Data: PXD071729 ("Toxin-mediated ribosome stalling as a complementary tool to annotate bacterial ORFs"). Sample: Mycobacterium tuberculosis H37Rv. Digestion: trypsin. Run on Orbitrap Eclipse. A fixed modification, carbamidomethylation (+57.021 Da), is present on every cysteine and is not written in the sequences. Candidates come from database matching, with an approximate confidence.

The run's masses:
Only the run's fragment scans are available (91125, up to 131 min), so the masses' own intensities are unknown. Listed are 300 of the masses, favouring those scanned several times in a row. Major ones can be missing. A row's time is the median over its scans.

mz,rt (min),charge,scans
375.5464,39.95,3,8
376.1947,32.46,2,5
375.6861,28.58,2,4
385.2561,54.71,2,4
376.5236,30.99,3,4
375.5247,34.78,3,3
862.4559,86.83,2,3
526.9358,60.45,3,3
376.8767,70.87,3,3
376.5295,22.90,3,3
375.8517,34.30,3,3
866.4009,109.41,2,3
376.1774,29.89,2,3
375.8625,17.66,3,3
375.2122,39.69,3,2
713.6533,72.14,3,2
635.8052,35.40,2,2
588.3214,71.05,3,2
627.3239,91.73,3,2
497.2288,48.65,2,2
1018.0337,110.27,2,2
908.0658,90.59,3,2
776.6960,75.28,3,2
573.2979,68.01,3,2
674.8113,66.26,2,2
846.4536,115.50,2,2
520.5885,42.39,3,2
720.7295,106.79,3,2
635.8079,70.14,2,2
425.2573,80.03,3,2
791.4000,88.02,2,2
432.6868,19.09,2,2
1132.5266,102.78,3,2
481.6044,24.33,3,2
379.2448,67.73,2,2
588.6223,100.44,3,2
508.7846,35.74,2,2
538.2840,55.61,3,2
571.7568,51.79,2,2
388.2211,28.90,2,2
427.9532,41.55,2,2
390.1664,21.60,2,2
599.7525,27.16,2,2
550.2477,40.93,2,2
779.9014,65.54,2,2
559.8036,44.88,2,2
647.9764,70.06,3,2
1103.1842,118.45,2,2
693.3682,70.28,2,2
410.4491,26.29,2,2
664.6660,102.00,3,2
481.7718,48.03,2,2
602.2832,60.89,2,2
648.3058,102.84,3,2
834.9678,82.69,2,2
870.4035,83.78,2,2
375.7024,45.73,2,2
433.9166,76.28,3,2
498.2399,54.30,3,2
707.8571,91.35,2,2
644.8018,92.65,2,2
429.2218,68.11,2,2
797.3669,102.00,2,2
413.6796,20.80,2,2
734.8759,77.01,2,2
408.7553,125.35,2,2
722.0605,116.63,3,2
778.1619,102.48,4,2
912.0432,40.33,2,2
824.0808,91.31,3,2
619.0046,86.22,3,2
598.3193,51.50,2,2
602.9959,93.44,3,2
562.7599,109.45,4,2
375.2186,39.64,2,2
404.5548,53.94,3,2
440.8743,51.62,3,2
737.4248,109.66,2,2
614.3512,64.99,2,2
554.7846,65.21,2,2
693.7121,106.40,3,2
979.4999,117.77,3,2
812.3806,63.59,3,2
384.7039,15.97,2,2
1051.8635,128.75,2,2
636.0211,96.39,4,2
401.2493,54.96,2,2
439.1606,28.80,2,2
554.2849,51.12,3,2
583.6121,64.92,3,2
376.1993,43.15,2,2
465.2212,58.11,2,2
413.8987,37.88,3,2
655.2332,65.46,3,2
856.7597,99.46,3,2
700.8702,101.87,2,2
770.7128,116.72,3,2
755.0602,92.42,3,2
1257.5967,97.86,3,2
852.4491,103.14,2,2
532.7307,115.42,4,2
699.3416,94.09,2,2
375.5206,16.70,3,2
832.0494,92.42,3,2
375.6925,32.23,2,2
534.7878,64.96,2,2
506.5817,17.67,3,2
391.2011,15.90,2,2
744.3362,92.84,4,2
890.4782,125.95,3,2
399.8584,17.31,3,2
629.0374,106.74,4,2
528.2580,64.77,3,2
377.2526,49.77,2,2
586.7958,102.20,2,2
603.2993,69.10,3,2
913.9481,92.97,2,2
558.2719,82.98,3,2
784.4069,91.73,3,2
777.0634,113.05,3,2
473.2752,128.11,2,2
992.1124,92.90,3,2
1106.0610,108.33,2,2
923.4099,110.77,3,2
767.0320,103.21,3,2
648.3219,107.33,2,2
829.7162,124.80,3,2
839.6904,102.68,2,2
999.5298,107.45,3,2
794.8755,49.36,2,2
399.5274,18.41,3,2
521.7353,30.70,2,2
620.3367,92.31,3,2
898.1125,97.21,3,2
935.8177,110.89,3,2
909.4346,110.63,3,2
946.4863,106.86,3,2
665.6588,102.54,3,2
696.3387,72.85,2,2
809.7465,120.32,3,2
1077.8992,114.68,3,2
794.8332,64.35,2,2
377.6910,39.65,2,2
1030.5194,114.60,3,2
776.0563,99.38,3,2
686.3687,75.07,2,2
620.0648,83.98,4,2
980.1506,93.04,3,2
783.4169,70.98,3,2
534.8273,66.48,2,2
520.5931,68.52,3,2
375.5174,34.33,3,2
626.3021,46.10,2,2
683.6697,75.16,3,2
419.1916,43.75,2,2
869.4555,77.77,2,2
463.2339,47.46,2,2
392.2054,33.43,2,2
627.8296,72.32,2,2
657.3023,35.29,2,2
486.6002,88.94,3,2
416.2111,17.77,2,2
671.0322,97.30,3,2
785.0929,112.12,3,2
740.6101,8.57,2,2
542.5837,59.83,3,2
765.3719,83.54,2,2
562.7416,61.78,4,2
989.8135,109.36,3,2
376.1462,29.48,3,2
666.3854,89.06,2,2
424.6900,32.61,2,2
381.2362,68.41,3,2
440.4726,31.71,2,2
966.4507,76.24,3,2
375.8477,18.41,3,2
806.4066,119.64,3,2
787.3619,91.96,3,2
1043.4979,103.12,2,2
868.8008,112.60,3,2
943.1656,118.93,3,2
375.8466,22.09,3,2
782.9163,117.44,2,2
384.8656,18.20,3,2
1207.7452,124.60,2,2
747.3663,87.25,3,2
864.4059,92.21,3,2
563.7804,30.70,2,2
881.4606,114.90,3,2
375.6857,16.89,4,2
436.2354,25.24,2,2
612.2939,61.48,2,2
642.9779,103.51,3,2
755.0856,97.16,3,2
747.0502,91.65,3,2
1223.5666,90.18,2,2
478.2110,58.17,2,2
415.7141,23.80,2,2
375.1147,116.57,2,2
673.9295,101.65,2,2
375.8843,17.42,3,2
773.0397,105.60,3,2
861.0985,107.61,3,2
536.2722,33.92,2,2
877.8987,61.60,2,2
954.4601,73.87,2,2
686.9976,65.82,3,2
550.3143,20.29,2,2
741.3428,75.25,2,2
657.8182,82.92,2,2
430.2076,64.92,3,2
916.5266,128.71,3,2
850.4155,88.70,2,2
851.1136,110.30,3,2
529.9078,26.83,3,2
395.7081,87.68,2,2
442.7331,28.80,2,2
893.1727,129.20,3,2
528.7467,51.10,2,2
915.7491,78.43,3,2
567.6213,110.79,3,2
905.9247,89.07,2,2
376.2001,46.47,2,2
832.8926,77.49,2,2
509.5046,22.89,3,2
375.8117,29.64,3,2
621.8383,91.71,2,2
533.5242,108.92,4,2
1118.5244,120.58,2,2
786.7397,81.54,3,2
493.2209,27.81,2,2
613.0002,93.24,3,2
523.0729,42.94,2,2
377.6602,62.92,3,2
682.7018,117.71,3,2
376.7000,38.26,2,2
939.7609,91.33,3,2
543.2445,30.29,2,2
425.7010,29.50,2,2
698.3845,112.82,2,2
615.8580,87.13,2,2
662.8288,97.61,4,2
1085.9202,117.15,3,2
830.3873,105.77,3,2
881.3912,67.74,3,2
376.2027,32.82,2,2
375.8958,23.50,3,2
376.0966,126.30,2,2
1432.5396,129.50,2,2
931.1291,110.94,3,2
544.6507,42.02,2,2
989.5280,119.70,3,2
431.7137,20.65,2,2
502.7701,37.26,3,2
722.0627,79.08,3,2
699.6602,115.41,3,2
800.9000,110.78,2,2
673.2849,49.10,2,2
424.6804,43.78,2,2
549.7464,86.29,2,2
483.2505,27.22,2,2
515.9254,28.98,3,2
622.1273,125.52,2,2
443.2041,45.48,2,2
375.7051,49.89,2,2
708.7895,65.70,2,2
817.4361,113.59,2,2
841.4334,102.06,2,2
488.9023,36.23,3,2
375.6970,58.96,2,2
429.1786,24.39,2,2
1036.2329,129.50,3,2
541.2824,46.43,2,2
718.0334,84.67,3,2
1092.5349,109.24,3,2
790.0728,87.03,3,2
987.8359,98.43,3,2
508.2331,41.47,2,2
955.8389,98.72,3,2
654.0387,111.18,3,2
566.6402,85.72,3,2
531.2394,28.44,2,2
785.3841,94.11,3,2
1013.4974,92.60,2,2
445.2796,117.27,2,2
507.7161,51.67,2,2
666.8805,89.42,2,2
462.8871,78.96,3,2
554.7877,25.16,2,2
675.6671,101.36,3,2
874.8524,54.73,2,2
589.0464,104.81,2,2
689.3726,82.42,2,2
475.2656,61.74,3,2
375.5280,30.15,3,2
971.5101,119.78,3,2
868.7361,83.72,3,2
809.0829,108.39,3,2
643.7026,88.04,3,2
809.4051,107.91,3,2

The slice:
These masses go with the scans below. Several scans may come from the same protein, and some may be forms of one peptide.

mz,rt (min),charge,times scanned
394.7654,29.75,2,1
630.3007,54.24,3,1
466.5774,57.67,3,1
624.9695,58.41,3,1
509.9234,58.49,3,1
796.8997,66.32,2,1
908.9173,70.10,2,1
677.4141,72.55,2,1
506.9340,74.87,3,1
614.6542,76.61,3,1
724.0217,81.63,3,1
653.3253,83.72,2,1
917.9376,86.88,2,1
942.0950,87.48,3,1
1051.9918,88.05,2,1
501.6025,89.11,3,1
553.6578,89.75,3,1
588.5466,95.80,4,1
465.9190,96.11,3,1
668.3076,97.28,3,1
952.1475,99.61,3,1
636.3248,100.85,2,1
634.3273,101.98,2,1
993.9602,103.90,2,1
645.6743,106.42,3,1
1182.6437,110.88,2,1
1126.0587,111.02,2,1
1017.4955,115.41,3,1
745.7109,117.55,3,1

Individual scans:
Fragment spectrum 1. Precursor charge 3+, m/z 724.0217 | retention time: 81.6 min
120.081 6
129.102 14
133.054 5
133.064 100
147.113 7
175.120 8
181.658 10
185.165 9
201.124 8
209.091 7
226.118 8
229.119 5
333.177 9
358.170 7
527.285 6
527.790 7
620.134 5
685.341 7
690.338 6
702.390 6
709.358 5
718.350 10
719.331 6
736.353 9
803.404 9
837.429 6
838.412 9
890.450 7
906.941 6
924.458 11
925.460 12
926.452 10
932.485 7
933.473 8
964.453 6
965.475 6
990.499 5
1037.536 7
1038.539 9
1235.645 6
Assigned peaks: 147.113 y1, 333.177 y3, 690.338 y6, 803.404 y7, 527.285 y9^2+, 736.353 y13^2+, 906.941 y16^2+, 964.453 y17^2+, 358.170 b3, 129.102 y1-H2O, 226.118 b2-NH3, 718.350 precursor-NH3^3+, 527.790 y9^2+ isotope
Match: NKDLEVDTSDLHIEIDADK
Match confidence: 0.90
Protein: Chaperone protein HtpG (htpG, P9WMJ7)

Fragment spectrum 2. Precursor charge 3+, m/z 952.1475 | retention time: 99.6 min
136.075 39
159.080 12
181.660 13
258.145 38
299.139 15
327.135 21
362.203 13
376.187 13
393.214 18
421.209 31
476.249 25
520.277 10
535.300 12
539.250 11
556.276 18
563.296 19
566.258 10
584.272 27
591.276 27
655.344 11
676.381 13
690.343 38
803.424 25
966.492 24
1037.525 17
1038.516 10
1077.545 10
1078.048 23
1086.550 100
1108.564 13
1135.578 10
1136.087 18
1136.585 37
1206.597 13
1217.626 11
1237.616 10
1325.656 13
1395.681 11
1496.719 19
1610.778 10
Assigned peaks: 362.203 y4, 476.249 y5, 591.276 y6, 690.343 y7, 803.424 y8, 966.492 y9, 1037.525 y10, 1237.616 y12, 1395.681 y14, 1496.719 y15, 1086.550 y21^2+, 1136.087 y22^2+, 1217.626 y23^2+, 258.145 b3, 421.209 b4, 584.272 b5, 1108.564 b10, 393.214 y8-H2O^2+, 1077.545 y21-H2O^2+, 1078.048 y21-NH3^2+, 566.258 b5-H2O, 556.276 a5, 299.139 internal YY-CO, 327.135 internal YY, 563.296 internal PINTH, 676.381 internal PINTHL, 136.075 Imm-Y, 1136.585 y22^2+ isotope
Match: SGLYYVPINTHLTASEAAYIVDNSGAK
Match confidence: 0.99
Protein: Probable fatty-acid-CoA ligase FadD4 (Fatty-acid-CoA synthetase) (Fatty-acid-CoA synthase) (fadD4, P96396)

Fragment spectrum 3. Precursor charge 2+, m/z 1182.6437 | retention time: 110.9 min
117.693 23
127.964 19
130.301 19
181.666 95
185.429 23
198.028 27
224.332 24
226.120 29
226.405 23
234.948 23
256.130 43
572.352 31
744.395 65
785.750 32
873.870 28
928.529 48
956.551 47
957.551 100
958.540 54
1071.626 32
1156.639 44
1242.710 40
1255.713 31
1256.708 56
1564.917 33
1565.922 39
Assigned peaks: 572.352 y5, 744.395 y7, 928.529 y9, 1156.639 y11, 1255.713 y12, 1564.917 y15, 1565.922 y15 isotope
Match: LLTDANGDPVLVEVALGDNAVLR
Match confidence: 0.90
Protein: Glycogen phosphorylase (glgP, P9WMW1)

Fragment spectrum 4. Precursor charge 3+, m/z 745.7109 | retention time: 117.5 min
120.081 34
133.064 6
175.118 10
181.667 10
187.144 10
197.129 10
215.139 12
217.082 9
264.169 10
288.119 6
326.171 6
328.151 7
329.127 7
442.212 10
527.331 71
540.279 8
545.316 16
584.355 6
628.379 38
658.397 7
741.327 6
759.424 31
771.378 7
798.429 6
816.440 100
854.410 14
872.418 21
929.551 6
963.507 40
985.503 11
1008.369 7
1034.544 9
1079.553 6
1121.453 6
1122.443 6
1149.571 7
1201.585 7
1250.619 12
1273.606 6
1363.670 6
Assigned peaks: 175.118 y1, 527.331 y5, 264.169 y5^2+, 628.379 y6, 759.424 y7, 816.440 y8, 963.507 y9, 1034.544 y10, 1149.571 y11, 1250.619 y12, 215.139 b2, 872.418 b8, 985.503 b9, 1201.585 b11, 798.429 y8-H2O, 197.129 b2-H2O, 326.171 b3-H2O, 741.327 b7-H2O, 854.410 b8-H2O, 187.144 a2, 217.082 internal ES, 288.119 internal TDA, 329.127 internal PAC, 442.212 internal PACL, 120.081 Imm-F
Match: LTESPACLITDAFGMTPALAR
Match confidence: 0.99
Protein: Chaperone protein HtpG (htpG, P9WMJ7)
Likely interfering peptide: M[Oxidation]SDPDM[Oxidation]IEGIIAAVTIPVMAK, charge 3, m/z 745.38; its peaks: 545.316 y5, 658.397 y6, 929.551 y9, 1008.369 b9, 1121.453 b10

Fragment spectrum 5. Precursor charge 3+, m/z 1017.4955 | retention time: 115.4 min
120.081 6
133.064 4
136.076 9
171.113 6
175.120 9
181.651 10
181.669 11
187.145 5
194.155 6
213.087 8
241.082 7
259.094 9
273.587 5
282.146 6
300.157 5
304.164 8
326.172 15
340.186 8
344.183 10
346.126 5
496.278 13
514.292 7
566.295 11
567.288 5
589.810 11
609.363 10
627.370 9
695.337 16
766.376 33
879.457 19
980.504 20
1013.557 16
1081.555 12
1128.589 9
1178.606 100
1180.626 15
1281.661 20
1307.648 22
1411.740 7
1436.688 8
Assigned peaks: 175.120 y1, 304.164 y2, 566.295 y4, 695.337 y5, 766.376 y6, 879.457 y7, 980.504 y8, 1081.555 y9, 1178.606 y10, 589.810 y10^2+, 1307.648 y11, 1436.688 y12, 344.183 b3, 514.292 b5, 627.370 b6, 213.087 b2-H2O, 326.172 b3-H2O, 496.278 b5-H2O, 609.363 b6-H2O, 171.113 internal LG, 241.082 internal EE-H2O, 259.094 internal EE, 282.146 internal PTT-H2O, 300.157 internal PTT, 346.126 internal SEE, 120.081 Imm-F, 136.076 Imm-Y
Match: ETLLGISSFVSTYSEEEPTTLAEYVER
Match confidence: 0.99
Protein: Chaperone protein HtpG (htpG, P9WMJ7)

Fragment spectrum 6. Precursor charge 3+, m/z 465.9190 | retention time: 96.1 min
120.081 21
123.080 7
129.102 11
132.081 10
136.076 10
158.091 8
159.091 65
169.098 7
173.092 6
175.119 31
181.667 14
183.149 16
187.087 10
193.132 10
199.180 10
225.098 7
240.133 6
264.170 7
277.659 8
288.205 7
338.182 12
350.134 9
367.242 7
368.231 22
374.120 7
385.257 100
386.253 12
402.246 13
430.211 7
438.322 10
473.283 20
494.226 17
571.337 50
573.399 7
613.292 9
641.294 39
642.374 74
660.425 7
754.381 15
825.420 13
Assigned peaks: 175.119 y1, 288.205 y2, 385.257 y3, 193.132 y3^2+, 571.337 y4, 642.374 y5, 494.226 b4, 641.294 b5, 754.381 b6, 825.420 b7, 158.091 y1-NH3, 368.231 y3-NH3, 277.659 y4-NH3^2+, 264.170 a2, 350.134 internal SDF, 120.081 Imm-F, 136.076 Imm-Y, 159.091 Imm-W
Match: KYSDFIAWPIR
Match confidence: 0.99
Protein: Chaperone protein HtpG (htpG, P9WMJ7)

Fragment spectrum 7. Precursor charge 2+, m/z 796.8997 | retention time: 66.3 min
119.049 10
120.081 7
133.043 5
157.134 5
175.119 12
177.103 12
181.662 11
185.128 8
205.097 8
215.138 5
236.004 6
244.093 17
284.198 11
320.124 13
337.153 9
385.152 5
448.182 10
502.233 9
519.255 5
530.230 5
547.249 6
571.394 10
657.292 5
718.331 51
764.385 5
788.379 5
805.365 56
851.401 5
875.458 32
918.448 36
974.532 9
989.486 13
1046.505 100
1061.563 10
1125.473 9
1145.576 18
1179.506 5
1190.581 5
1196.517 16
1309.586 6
Assigned peaks: 175.119 y1, 764.385 y7, 851.401 y8, 1125.473 y10, 1196.517 y11, 1309.586 y12, 185.128 b2, 284.198 b3, 1145.576 b12, 1179.506 y11-NH3, 157.134 a2, 788.379 precursor-NH3^2+, 133.043 Imm-C(cam)
Match: ALVIACNSASSACLR
Match confidence: 0.99
Protein: Glutamate racemase (murI, P9WPW9)

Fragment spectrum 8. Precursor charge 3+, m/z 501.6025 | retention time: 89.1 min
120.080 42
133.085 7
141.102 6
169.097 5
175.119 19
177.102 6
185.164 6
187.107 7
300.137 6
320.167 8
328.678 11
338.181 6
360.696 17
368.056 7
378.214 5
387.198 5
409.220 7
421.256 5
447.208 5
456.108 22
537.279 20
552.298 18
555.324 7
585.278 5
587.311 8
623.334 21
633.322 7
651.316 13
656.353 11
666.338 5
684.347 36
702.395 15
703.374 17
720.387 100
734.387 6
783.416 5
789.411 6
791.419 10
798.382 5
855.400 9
Assigned peaks: 175.119 y1, 421.256 y3, 552.298 y4, 623.334 y5, 720.387 y6, 360.696 y6^2+, 338.181 b3, 409.220 b4, 537.279 b5, 684.347 b6, 783.416 b7, 666.338 b6-H2O, 656.353 a6, 141.102 internal PA-CO, 169.097 internal PA, 300.137 internal PAM, 447.208 internal PAMF, 120.080 Imm-F
Match: VTHAQFVPAMFVR
Match confidence: 0.99
Protein: Probable fatty-acid-CoA ligase FadD4 (Fatty-acid-CoA synthetase) (Fatty-acid-CoA synthase) (fadD4, P96396)

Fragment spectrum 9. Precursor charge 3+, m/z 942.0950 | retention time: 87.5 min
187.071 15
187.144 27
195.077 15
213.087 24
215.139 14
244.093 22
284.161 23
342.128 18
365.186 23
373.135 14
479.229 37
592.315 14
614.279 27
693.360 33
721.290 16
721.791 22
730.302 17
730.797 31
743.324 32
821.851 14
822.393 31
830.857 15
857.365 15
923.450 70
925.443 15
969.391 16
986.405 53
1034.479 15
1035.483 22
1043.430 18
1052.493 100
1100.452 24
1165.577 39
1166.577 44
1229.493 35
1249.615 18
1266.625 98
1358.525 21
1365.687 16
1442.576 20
Assigned peaks: 365.186 y3, 479.229 y4, 592.315 y5, 693.360 y6, 923.450 y8, 1052.493 y9, 1165.577 y10, 1266.625 y11, 1365.687 y12, 614.279 b6, 743.324 b7, 857.365 b9, 986.405 b10, 1043.430 b11, 1100.452 b12, 1229.493 b13, 1358.525 b14, 1034.479 y9-H2O, 969.391 b10-NH3, 187.071 internal EG, 187.144 internal TI-CO, 215.139 internal TI, 244.093 internal EGG, 373.135 internal EEGG, 1166.577 y10 isotope
Match: TPASQEEGGEGGEETVTIETETLNSMK
Match confidence: 0.90
Alternative assignments: PTASQEEGGEGGEETVTIETETLNSMK 0.10
Protein: Chaperone protein HtpG (htpG, P9WMJ7)

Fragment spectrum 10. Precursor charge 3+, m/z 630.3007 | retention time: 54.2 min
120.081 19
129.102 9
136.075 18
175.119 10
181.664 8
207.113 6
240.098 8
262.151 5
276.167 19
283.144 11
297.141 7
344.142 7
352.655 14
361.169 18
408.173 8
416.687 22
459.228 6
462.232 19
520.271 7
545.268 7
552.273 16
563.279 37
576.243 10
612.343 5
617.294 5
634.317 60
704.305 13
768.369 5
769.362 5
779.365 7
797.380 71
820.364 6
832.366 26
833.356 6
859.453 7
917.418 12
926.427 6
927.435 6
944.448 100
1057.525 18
Assigned peaks: 175.119 y1, 276.167 y2, 462.232 y4, 563.279 y5, 634.317 y6, 797.380 y7, 944.448 y8, 1057.525 y9, 576.243 b5, 704.305 b6, 352.655 b6^2+, 832.366 b7, 416.687 b7^2+, 545.268 y5-H2O, 617.294 y6-NH3, 779.365 y7-H2O, 344.142 b6-NH3^2+, 768.369 b7-CH4SO, 408.173 b7-NH3^2+, 927.435 b8-H2O, 120.081 Imm-F, 136.075 Imm-Y
Match: M[Oxidation]KDGQQQIFYATGETR
Match confidence: 0.99
Protein: Chaperone protein HtpG (htpG, P9WMJ7)

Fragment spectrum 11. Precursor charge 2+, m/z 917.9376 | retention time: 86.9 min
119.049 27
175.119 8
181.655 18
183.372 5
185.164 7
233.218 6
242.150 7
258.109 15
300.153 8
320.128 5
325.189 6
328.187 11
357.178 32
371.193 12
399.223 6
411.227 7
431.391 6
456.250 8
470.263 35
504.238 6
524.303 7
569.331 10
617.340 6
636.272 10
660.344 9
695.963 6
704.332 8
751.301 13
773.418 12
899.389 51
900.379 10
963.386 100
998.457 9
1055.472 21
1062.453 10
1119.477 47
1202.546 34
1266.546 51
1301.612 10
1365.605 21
Assigned peaks: 175.119 y1, 636.272 y5, 751.301 y6, 963.386 y8, 1062.453 y9, 1119.477 y10, 1266.546 y11, 1365.605 y12, 328.187 b3, 399.223 b4, 470.263 b5, 569.331 b6, 773.418 b8, 899.389 y8-CH4SO, 998.457 y9-CH4SO, 1055.472 y10-CH4SO, 1202.546 y11-CH4SO, 1301.612 y12-CH4SO, 185.164 a2, 242.150 internal AAV, 258.109 internal DAA, 300.153 internal LDA, 357.178 internal DAAV, 371.193 internal LDAA
Match: VLDAAVFGVPDDEM[Oxidation]GQR
Match confidence: 0.99
Protein: Probable fatty-acid-CoA ligase FadD4 (Fatty-acid-CoA synthetase) (Fatty-acid-CoA synthase) (fadD4, P96396)

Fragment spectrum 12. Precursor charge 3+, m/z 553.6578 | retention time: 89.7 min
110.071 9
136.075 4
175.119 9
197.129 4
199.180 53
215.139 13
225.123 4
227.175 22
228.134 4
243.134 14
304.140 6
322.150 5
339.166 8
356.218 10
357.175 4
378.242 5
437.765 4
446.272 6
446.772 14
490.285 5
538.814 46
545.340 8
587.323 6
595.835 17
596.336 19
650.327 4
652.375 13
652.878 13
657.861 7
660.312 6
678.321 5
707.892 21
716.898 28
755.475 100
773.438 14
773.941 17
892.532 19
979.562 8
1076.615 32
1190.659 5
Assigned peaks: 175.119 y1, 446.272 y4, 545.340 y5, 755.475 y7, 378.242 y7^2+, 892.532 y8, 446.772 y8^2+, 979.562 y9, 490.285 y9^2+, 1076.615 y10, 538.814 y10^2+, 1190.659 y11, 595.835 y11^2+, 652.375 y12^2+, 716.898 y13^2+, 773.438 y14^2+, 227.175 b2, 356.218 b3, 437.765 y8-H2O^2+, 587.323 y11-NH3^2+, 707.892 y13-H2O^2+, 199.180 a2, 215.139 internal LE-CO, 225.123 internal LE-H2O, 228.134 internal LN, 243.134 internal LE, 304.140 internal PSH-H2O, 322.150 internal PSH, 339.166 internal ELN-H2O, 357.175 internal ELN, 110.071 Imm-H, 596.336 y11^2+ isotope, 652.878 y12^2+ isotope, 773.941 y14^2+ isotope
Match: ILELNPSHPLVTGLR
Match confidence: 0.99
Protein: Chaperone protein HtpG (htpG, P9WMJ7)

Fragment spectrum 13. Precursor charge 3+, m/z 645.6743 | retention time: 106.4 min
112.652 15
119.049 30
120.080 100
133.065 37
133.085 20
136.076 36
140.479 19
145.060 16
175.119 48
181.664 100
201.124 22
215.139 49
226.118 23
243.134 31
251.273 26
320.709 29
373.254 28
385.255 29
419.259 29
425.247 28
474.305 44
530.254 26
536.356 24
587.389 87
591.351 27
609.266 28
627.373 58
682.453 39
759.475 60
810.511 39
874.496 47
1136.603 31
Assigned peaks: 175.119 y1, 373.254 y3, 474.305 y4, 587.389 y5, 759.475 y7, 874.496 y8, 1136.603 y10, 243.134 b2, 320.709 y6-H2O^2+, 215.139 a2, 201.124 internal VT, 120.080 Imm-F
Match: ELVTDAGLDFDTALTVVR
Match confidence: 0.90
Protein: Glycogen phosphorylase (glgP, P9WMW1)

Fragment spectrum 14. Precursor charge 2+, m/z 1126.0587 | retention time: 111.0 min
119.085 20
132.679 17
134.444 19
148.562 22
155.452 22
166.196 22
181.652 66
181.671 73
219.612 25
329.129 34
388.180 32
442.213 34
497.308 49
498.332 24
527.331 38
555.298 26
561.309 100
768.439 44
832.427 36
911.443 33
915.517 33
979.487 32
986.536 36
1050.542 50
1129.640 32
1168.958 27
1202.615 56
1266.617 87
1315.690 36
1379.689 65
Against scan 4, the neutral mass is about 15.99 Da heavier. Recurring here: that scan's y5. Shifted by that mass: scan 4's y8 to 832.427, y9 to 979.487, y10 to 1050.542, y12 to 1266.617.
Assigned peaks: 527.331 y5, 832.427 y8, 979.487 y9, 1050.542 y10, 1266.617 y12, 1379.689 y13, 768.439 y8-CH4SO, 986.536 y10-CH4SO, 1202.615 y12-CH4SO, 1315.690 y13-CH4SO, 329.129 internal PAC, 442.213 internal PACL, 555.298 internal PACLI
Match: LTESPACLITDAFGM[Oxidation]TPALAR
Match confidence: 0.90
Protein: Chaperone protein HtpG (htpG, P9WMJ7)

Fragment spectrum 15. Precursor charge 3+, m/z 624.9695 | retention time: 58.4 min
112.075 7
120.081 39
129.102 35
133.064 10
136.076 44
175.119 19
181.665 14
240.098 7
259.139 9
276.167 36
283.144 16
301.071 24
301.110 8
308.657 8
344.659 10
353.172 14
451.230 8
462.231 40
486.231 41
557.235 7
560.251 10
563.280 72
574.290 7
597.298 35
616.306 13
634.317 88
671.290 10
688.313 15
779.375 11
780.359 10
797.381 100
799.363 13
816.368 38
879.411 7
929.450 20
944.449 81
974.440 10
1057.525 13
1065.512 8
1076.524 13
Compared with scan 10, the neutral mass is about 15.99 Da lighter. Recurring here: scan 10's y1, y2, y4, y5, y6, y7, y8 and y9. Shifted by that mass, divided by the ion's charge: scan 10's b5 to 560.251, b6 to 688.313, b6^2+ to 344.659, b7 to 816.368.
Assigned peaks: 175.119 y1, 276.167 y2, 462.231 y4, 563.280 y5, 634.317 y6, 797.381 y7, 944.449 y8, 1057.525 y9, 560.251 b5, 688.313 b6, 344.659 b6^2+, 816.368 b7, 929.450 b8, 1076.524 b9, 799.363 b14^2+, 259.139 y2-NH3, 616.306 y6-H2O, 308.657 y6-H2O^2+, 779.375 y7-H2O, 780.359 y7-NH3, 671.290 b6-NH3, 120.081 Imm-F, 136.076 Imm-Y
Match: MKDGQQQIFYATGETR
Match confidence: 0.98
Protein: Chaperone protein HtpG (htpG, P9WMJ7)

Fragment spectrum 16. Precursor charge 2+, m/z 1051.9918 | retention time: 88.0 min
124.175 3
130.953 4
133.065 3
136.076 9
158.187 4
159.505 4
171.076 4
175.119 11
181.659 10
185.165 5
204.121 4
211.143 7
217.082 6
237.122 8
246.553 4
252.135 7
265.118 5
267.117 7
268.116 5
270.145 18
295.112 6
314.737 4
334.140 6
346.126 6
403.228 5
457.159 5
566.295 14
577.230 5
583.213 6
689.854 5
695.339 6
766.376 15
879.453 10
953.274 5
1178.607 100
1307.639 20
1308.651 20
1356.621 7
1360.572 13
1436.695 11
Compared with scan 5, this peptide measures about 947.50 Da lighter. Recurring here: scan 5's y1, y4, y5, y6, y7, y10, y11 and y12.
Assigned peaks: 175.119 y1, 403.228 y3, 566.295 y4, 695.339 y5, 766.376 y6, 879.453 y7, 1178.607 y10, 1307.639 y11, 1436.695 y12, 270.145 b3-H2O, 217.082 internal SE, 237.122 internal TY-CO, 265.118 internal TY, 346.126 internal SEE, 136.076 Imm-Y, 1308.651 y11 isotope
Match: VSTYSEEEPTTLAEYVER
Match confidence: 0.99
Protein: Chaperone protein HtpG (htpG, P9WMJ7)

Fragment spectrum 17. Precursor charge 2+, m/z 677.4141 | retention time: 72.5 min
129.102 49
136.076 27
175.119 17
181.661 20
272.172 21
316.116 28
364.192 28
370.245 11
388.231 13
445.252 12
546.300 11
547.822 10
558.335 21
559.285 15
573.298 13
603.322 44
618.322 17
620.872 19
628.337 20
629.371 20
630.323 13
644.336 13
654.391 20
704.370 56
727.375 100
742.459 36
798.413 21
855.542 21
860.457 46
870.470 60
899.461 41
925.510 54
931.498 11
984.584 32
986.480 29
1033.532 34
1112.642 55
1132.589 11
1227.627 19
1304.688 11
Assigned peaks: 175.119 y1, 388.231 y4, 558.335 y6, 629.371 y7, 742.459 y8, 855.542 y9, 984.584 y10, 1112.642 y11, 620.872 y12^2+, 370.245 b3, 547.822 y11-H2O^2+
Match: IKQEILAGIGGVR
Match confidence: 0.99
Protein: Glycogen phosphorylase (glgP, P9WMW1)
Likely interfering peptide: VRDIAVTDYVTAPAGTEPR, charge 3, m/z 677.69; its peaks: 272.172 y2, 559.285 y5, 630.323 y6, 654.391 b6, 727.375 y7, 798.413 y8, 870.470 b8, 899.461 y9, 1033.532 b9, 1304.688 b12

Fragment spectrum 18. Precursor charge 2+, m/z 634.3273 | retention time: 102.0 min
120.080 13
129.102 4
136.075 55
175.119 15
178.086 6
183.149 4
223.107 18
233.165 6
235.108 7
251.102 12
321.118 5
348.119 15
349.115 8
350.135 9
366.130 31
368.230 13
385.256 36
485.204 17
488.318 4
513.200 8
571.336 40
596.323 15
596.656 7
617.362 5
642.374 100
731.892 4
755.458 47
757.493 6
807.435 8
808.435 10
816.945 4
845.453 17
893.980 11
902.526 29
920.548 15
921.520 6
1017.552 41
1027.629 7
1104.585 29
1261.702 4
Compared with scan 6, the neutral mass is about 128.10 Da lighter. Shared peaks include scan 6's y1, y3, y4 and y5. Shifted by that mass: scan 6's b4 to 366.130 (b3 here), b5 to 513.200 (b4 here).
Assigned peaks: 175.119 y1, 385.256 y3, 571.336 y4, 642.374 y5, 755.458 y6, 902.526 y7, 1017.552 y8, 1104.585 y9, 251.102 b2, 366.130 b3, 513.200 b4, 368.230 y3-NH3, 348.119 b3-H2O, 223.107 a2, 485.204 a4, 350.135 internal SDF, 120.080 Imm-F, 136.075 Imm-Y
Match: YSDFIAWPIR
Match confidence: 0.99
Protein: Chaperone protein HtpG (htpG, P9WMJ7)

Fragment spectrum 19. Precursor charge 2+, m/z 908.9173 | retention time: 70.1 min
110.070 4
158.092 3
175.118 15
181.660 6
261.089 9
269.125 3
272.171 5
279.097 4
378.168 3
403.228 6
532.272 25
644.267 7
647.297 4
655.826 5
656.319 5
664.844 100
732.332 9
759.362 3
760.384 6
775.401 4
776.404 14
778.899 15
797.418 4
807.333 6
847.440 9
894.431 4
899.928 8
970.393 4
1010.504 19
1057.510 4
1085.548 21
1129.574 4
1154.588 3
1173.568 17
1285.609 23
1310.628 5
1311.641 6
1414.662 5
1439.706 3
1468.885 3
Assigned peaks: 175.118 y1, 776.404 y7, 847.440 y8, 1010.504 y9, 1173.568 y10, 1310.628 y11, 279.097 b2, 378.168 b3, 644.267 b5, 807.333 b6, 970.393 b7, 158.092 y1-NH3, 647.297 y11-NH3^2+, 261.089 b2-H2O, 110.070 Imm-H, 1311.641 y11 isotope
Match: DYVEHYYAPAAQSFR
Match confidence: 0.99
Protein: Glycogen phosphorylase (glgP, P9WMW1)
Likely interfering peptide: MEIDSRPVEIDEVER, charge 2, m/z 908.94; its peaks: 403.228 y3, 532.272 y4, 732.332 b6, 760.384 y6, 1085.548 y9, 1285.609 b11

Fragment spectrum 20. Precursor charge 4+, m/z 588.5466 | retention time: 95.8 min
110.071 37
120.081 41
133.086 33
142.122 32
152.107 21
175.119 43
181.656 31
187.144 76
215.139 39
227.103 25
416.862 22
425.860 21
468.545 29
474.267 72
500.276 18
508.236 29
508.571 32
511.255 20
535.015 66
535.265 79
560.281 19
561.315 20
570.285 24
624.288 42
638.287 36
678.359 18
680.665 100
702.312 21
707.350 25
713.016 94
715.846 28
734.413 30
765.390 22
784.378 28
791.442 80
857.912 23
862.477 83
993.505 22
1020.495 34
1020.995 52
Assigned peaks: 175.119 y1, 474.267 y4, 734.413 y6, 791.442 y7, 862.477 y8, 500.276 y9^2+, 715.846 y13^2+, 784.378 y14^2+, 857.912 y15^2+, 1020.495 y18^2+, 680.665 y18^3+, 713.016 y19^3+, 535.015 y19^4+, 215.139 b2, 187.144 a2, 227.103 internal PE, 707.350 internal PPEVFH, 110.071 Imm-H, 120.081 Imm-F, 535.265 y19^4+ isotope, 1020.995 y18^2+ isotope
Match: LTPPEVFHMNEGHAGFLGIER
Match confidence: 0.99
Protein: Glycogen phosphorylase (glgP, P9WMW1)

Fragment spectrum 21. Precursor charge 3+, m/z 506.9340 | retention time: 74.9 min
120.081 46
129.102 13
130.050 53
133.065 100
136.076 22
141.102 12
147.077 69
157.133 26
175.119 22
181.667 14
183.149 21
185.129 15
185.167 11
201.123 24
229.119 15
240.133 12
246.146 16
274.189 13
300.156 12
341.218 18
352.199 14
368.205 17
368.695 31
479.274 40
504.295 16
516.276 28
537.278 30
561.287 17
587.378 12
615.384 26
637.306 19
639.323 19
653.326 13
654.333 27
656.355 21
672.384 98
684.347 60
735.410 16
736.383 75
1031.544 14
Against scan 8, the neutral mass is about 15.99 Da heavier. Recurring here: that scan's b5, b6 and y1. Moved by the same mass, divided by the ion's charge: that scan's y5 to 639.323, y6 to 736.383, y6^2+ to 368.695.
Assigned peaks: 175.119 y1, 274.189 y2, 639.323 y5, 736.383 y6, 368.695 y6^2+, 201.123 b2, 537.278 b5, 684.347 b6, 504.295 y4-CH4SO, 672.384 y6-CH4SO, 656.355 a6, 120.081 Imm-F
Match: VTHAQFVPAM[Oxidation]FVR
Match confidence: 0.99
Protein: Probable fatty-acid-CoA ligase FadD4 (Fatty-acid-CoA synthetase) (Fatty-acid-CoA synthase) (fadD4, P96396)

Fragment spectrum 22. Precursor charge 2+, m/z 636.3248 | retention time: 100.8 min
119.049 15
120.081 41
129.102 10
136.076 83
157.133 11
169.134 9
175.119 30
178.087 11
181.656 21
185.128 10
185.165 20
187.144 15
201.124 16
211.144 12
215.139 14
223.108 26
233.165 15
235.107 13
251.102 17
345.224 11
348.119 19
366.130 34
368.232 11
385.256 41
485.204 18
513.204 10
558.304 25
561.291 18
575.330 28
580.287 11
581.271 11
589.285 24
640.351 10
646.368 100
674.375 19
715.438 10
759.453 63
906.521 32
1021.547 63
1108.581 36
Compared with scan 18, the neutral mass is about 3.99 Da heavier. Shared peaks include that scan's b2, b3, b4, y1 and y3. Shifted by that mass: that scan's y4 to 575.330, y5 to 646.368, y6 to 759.453, y7 to 906.521, y8 to 1021.547.
Assigned peaks: 175.119 y1, 385.256 y3, 575.330 y4, 646.368 y5, 759.453 y6, 906.521 y7, 1021.547 y8, 1108.581 y9, 251.102 b2, 366.130 b3, 513.204 b4, 368.232 y3-NH3, 558.304 y4-NH3, 348.119 b3-H2O, 223.108 a2, 485.204 a4, 157.133 internal IA-CO, 185.128 internal IA, 211.144 internal PI, 120.081 Imm-F, 136.076 Imm-Y
Match: YSDFIAW[Trp->Kynurenin]PIR
Match confidence: 0.90
Protein: Chaperone protein HtpG (htpG, P9WMJ7)

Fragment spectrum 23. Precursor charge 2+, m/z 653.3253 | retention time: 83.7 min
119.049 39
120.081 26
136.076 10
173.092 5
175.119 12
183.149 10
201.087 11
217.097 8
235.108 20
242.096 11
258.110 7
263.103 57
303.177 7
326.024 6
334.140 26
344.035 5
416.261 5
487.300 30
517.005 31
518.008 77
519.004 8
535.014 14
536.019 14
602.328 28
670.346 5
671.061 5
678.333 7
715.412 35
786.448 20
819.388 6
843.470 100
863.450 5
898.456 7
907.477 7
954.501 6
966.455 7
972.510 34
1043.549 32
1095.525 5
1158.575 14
Assigned peaks: 175.119 y1, 303.177 y2, 416.261 y3, 487.300 y4, 602.328 y5, 715.412 y6, 786.448 y7, 843.470 y8, 972.510 y9, 1043.549 y10, 1158.575 y11, 263.103 b2, 334.140 b3, 954.501 y9-H2O, 235.108 a2, 173.092 internal AE-CO, 201.087 internal AE, 258.110 internal AEG, 120.081 Imm-F
Match: FDAEGALDAIQR
Match confidence: 0.99
Protein: Probable fatty-acid-CoA ligase FadD4 (Fatty-acid-CoA synthetase) (Fatty-acid-CoA synthase) (fadD4, P96396)

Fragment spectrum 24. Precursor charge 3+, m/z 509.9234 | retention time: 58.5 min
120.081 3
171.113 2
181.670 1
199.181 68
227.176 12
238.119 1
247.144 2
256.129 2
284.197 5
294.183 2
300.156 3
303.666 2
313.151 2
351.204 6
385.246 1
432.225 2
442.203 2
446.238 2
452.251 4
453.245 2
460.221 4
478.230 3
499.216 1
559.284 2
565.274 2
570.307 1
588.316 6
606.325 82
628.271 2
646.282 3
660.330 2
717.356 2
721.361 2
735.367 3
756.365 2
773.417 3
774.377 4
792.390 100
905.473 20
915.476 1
Assigned peaks: 446.238 y4, 721.361 y6, 660.330 y11^2+, 565.274 b5, 120.081 Imm-F
Match: AHVEQLEFQAEAR
Match confidence: 0.45
Protein: Chaperone protein HtpG (htpG, P9WMJ7), if the peptide is right

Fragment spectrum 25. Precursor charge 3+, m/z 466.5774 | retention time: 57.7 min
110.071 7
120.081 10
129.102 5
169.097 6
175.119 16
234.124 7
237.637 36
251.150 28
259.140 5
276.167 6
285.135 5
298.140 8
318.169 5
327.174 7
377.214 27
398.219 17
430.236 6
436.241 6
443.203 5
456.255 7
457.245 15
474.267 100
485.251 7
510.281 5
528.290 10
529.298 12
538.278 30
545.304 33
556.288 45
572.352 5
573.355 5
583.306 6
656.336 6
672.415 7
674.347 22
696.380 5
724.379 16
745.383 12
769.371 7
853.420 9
Assigned peaks: 175.119 y1, 276.167 y2, 377.214 y3, 474.267 y4, 237.637 y4^2+, 545.304 y5, 674.347 y6, 745.383 y7, 457.245 y9^2+, 251.150 b2, 398.219 b3, 485.251 b4, 556.288 b5, 327.174 b6^2+, 724.379 b7, 853.420 b8, 259.140 y2-NH3, 456.255 y4-H2O, 656.336 y6-H2O, 234.124 b4-H2O^2+, 538.278 b5-H2O, 318.169 b6-H2O^2+, 528.290 a5, 696.380 a7, 169.097 internal AP, 285.135 internal HF, 298.140 internal PAE, 443.203 internal HFSA, 110.071 Imm-H, 120.081 Imm-F
Match: LHFSAPAEAPTTR
Match confidence: 0.99
Protein: Uncharacterized SufE-like protein Rv3284 (Rv3284, P9WGC3)

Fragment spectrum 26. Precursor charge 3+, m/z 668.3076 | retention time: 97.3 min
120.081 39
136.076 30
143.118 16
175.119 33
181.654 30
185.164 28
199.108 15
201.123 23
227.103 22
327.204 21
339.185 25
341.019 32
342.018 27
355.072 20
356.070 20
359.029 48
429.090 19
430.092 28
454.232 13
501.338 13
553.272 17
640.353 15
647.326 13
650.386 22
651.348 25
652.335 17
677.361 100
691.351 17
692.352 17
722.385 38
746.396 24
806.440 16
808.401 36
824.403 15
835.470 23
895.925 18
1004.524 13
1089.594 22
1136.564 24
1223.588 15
Assigned peaks: 175.119 y1, 677.361 y5, 339.185 y5^2+, 808.401 y6, 120.081 Imm-F, 136.076 Imm-Y
Match: VFIM[Oxidation]GDCDQLMPEYLR
Match confidence: 0.55
Alternative assignments: VFIMGDCDQLM[Oxidation]PEYLR 0.05
Protein: Chaperone protein HtpG (htpG, P9WMJ7), if the peptide is right
Likely interfering peptide: LSDDALAFLSER, charge 2, m/z 668.84; its peaks: 201.123 b2, 651.348 y5, 722.385 y6, 835.470 y7, 1136.564 y10, 1223.588 y11

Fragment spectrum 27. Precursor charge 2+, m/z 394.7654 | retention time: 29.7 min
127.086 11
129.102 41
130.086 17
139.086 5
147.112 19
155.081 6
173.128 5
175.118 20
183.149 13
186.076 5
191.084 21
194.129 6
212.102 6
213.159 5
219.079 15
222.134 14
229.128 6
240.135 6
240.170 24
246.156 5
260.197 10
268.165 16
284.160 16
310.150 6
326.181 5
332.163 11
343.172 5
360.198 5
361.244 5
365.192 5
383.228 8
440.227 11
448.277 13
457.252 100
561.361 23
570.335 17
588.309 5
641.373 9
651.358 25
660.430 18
Assigned peaks: 147.112 y1, 260.197 y2, 361.244 y3, 448.277 y4, 561.361 y5, 660.430 y6, 129.102 y1-H2O, 130.086 y1-NH3
Match: KVLSTIK
Match confidence: 0.99
Protein: Chaperone protein HtpG (htpG, P9WMJ7)
Likely interfering peptide: M[Oxidation]ALPNAR, charge 2, m/z 394.71; its peaks: 175.118 y1, 219.079 b2, 246.156 y2, 332.163 b3, 360.198 y3, 457.252 y4, 570.335 y5, 641.373 y6

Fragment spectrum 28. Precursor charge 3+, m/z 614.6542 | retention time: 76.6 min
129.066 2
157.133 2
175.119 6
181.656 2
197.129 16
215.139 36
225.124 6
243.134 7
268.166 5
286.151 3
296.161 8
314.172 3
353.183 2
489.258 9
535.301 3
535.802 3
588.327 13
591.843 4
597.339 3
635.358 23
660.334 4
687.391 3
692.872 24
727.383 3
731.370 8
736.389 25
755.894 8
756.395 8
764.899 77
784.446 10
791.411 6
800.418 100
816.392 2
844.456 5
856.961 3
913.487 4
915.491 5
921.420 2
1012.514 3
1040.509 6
Assigned peaks: 175.119 y1, 489.258 y3, 588.327 y4, 687.391 y5, 784.446 y6, 913.487 y7, 535.301 y8^2+, 591.843 y9^2+, 635.358 y10^2+, 692.872 y11^2+, 736.389 y12^2+, 764.899 y13^2+, 800.418 y14^2+, 856.961 y15^2+, 243.134 b2, 314.172 b3, 286.151 y2-NH3, 727.383 y12-H2O^2+, 755.894 y13-H2O^2+, 791.411 y14-H2O^2+, 225.124 b2-H2O, 296.161 b3-H2O, 353.183 b4-H2O, 1040.509 b10-H2O, 215.139 a2, 129.066 internal AG, 197.129 internal PV, 535.802 y8^2+ isotope, 756.395 y13-H2O^2+ isotope
Match: ELAGSDSLREPVVWQR
Match confidence: 0.99
Protein: Glycogen phosphorylase (glgP, P9WMW1)
Likely interfering peptide: EALALALDQER, charge 2, m/z 614.83; its peaks: 660.334 y5, 731.370 y6, 844.456 y7, 915.491 y8

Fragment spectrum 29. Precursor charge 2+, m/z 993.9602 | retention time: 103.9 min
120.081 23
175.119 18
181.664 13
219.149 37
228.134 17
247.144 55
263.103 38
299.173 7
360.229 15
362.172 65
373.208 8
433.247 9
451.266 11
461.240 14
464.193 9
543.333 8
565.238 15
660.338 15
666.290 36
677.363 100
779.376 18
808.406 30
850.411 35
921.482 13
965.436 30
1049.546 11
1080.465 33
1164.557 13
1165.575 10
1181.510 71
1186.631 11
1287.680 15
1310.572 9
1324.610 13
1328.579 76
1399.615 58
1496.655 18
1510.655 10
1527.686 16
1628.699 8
Assigned peaks: 175.119 y1, 451.266 y3, 677.363 y5, 808.406 y6, 921.482 y7, 1049.546 y8, 1324.610 y10, 1496.655 y12, 247.144 b2, 360.229 b3, 1310.572 b11, 660.338 y5-NH3, 219.149 a2, 120.081 Imm-F
Match: VFIMGDCDQLMPEYLR
Match confidence: 0.99
Protein: Chaperone protein HtpG (htpG, P9WMJ7)
Likely interfering peptide: FDVVQAFTDDALTTCER, charge 2, m/z 994.46; its peaks: 263.103 b2, 362.172 b3, 461.240 b4, 464.193 y3, 565.238 y4, 666.290 y5, 779.376 y6, 850.411 y7, 965.436 y8, 1080.465 y9, 1181.510 y10, 1328.579 y11, 1399.615 y12, 1527.686 y13

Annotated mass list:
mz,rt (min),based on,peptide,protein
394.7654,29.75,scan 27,KVLSTIK,htpG
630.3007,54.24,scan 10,M[Oxidation]KDGQQQIFYATGETR,htpG
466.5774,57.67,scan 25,LHFSAPAEAPTTR,Rv3284
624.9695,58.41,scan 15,MKDGQQQIFYATGETR,htpG
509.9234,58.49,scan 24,AHVEQLEFQAEAR (only a guess),"htpG, if the peptide is right"
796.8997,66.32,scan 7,ALVIACNSASSACLR,murI
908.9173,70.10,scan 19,DYVEHYYAPAAQSFR,glgP
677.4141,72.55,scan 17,IKQEILAGIGGVR,glgP
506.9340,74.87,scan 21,VTHAQFVPAM[Oxidation]FVR,fadD4
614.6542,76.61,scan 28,ELAGSDSLREPVVWQR,glgP
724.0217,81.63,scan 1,NKDLEVDTSDLHIEIDADK,htpG
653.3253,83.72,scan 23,FDAEGALDAIQR,fadD4
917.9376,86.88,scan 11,VLDAAVFGVPDDEM[Oxidation]GQR,fadD4
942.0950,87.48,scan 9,TPASQEEGGEGGEETVTIETETLNSMK,htpG
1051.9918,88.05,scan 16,VSTYSEEEPTTLAEYVER,htpG
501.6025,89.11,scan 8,VTHAQFVPAMFVR,fadD4
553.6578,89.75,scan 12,ILELNPSHPLVTGLR,htpG
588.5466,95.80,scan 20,LTPPEVFHMNEGHAGFLGIER,glgP
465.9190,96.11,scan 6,KYSDFIAWPIR,htpG
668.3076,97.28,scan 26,VFIM[Oxidation]GDCDQLMPEYLR (uncertain),"htpG, if the peptide is right"
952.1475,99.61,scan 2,SGLYYVPINTHLTASEAAYIVDNSGAK,fadD4
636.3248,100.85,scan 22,YSDFIAW[Trp->Kynurenin]PIR,htpG
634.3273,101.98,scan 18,YSDFIAWPIR,htpG
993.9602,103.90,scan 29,VFIMGDCDQLMPEYLR,htpG
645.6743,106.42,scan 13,ELVTDAGLDFDTALTVVR,glgP
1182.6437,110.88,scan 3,LLTDANGDPVLVEVALGDNAVLR,glgP
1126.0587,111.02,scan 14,LTESPACLITDAFGM[Oxidation]TPALAR,htpG
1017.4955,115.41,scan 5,ETLLGISSFVSTYSEEEPTTLAEYVER,htpG
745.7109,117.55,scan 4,LTESPACLITDAFGMTPALAR,htpG

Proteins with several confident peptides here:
- Scans 1, 4, 5, 6, 9, 10, 12, 14, 15, 16, 18, 22, 27 and 29: 11 peptides of Chaperone protein HtpG (htpG, P9WMJ7). These scans cover residues 54-72, 205-215, 222-248, 321-336, 372-378, 411-453, 547-567 and 582-596 of its 647 residues. Scans 24 and 26 may belong here too.
- Scans 2, 8, 11, 21 and 23: 4 peptides of Probable fatty-acid-CoA ligase FadD4 (Fatty-acid-CoA synthetase) (Fatty-acid-CoA synthase) (fadD4, P96396). These scans cover residues 102-128, 263-274, 277-289 and 458-474 of its 537 residues.
- Scans 3, 13, 17, 19, 20 and 28: 6 peptides of Glycogen phosphorylase (glgP, P9WMW1). These scans cover residues 189-211, 254-266, 277-297, 300-317, 441-456 and 713-727 of its 863 residues.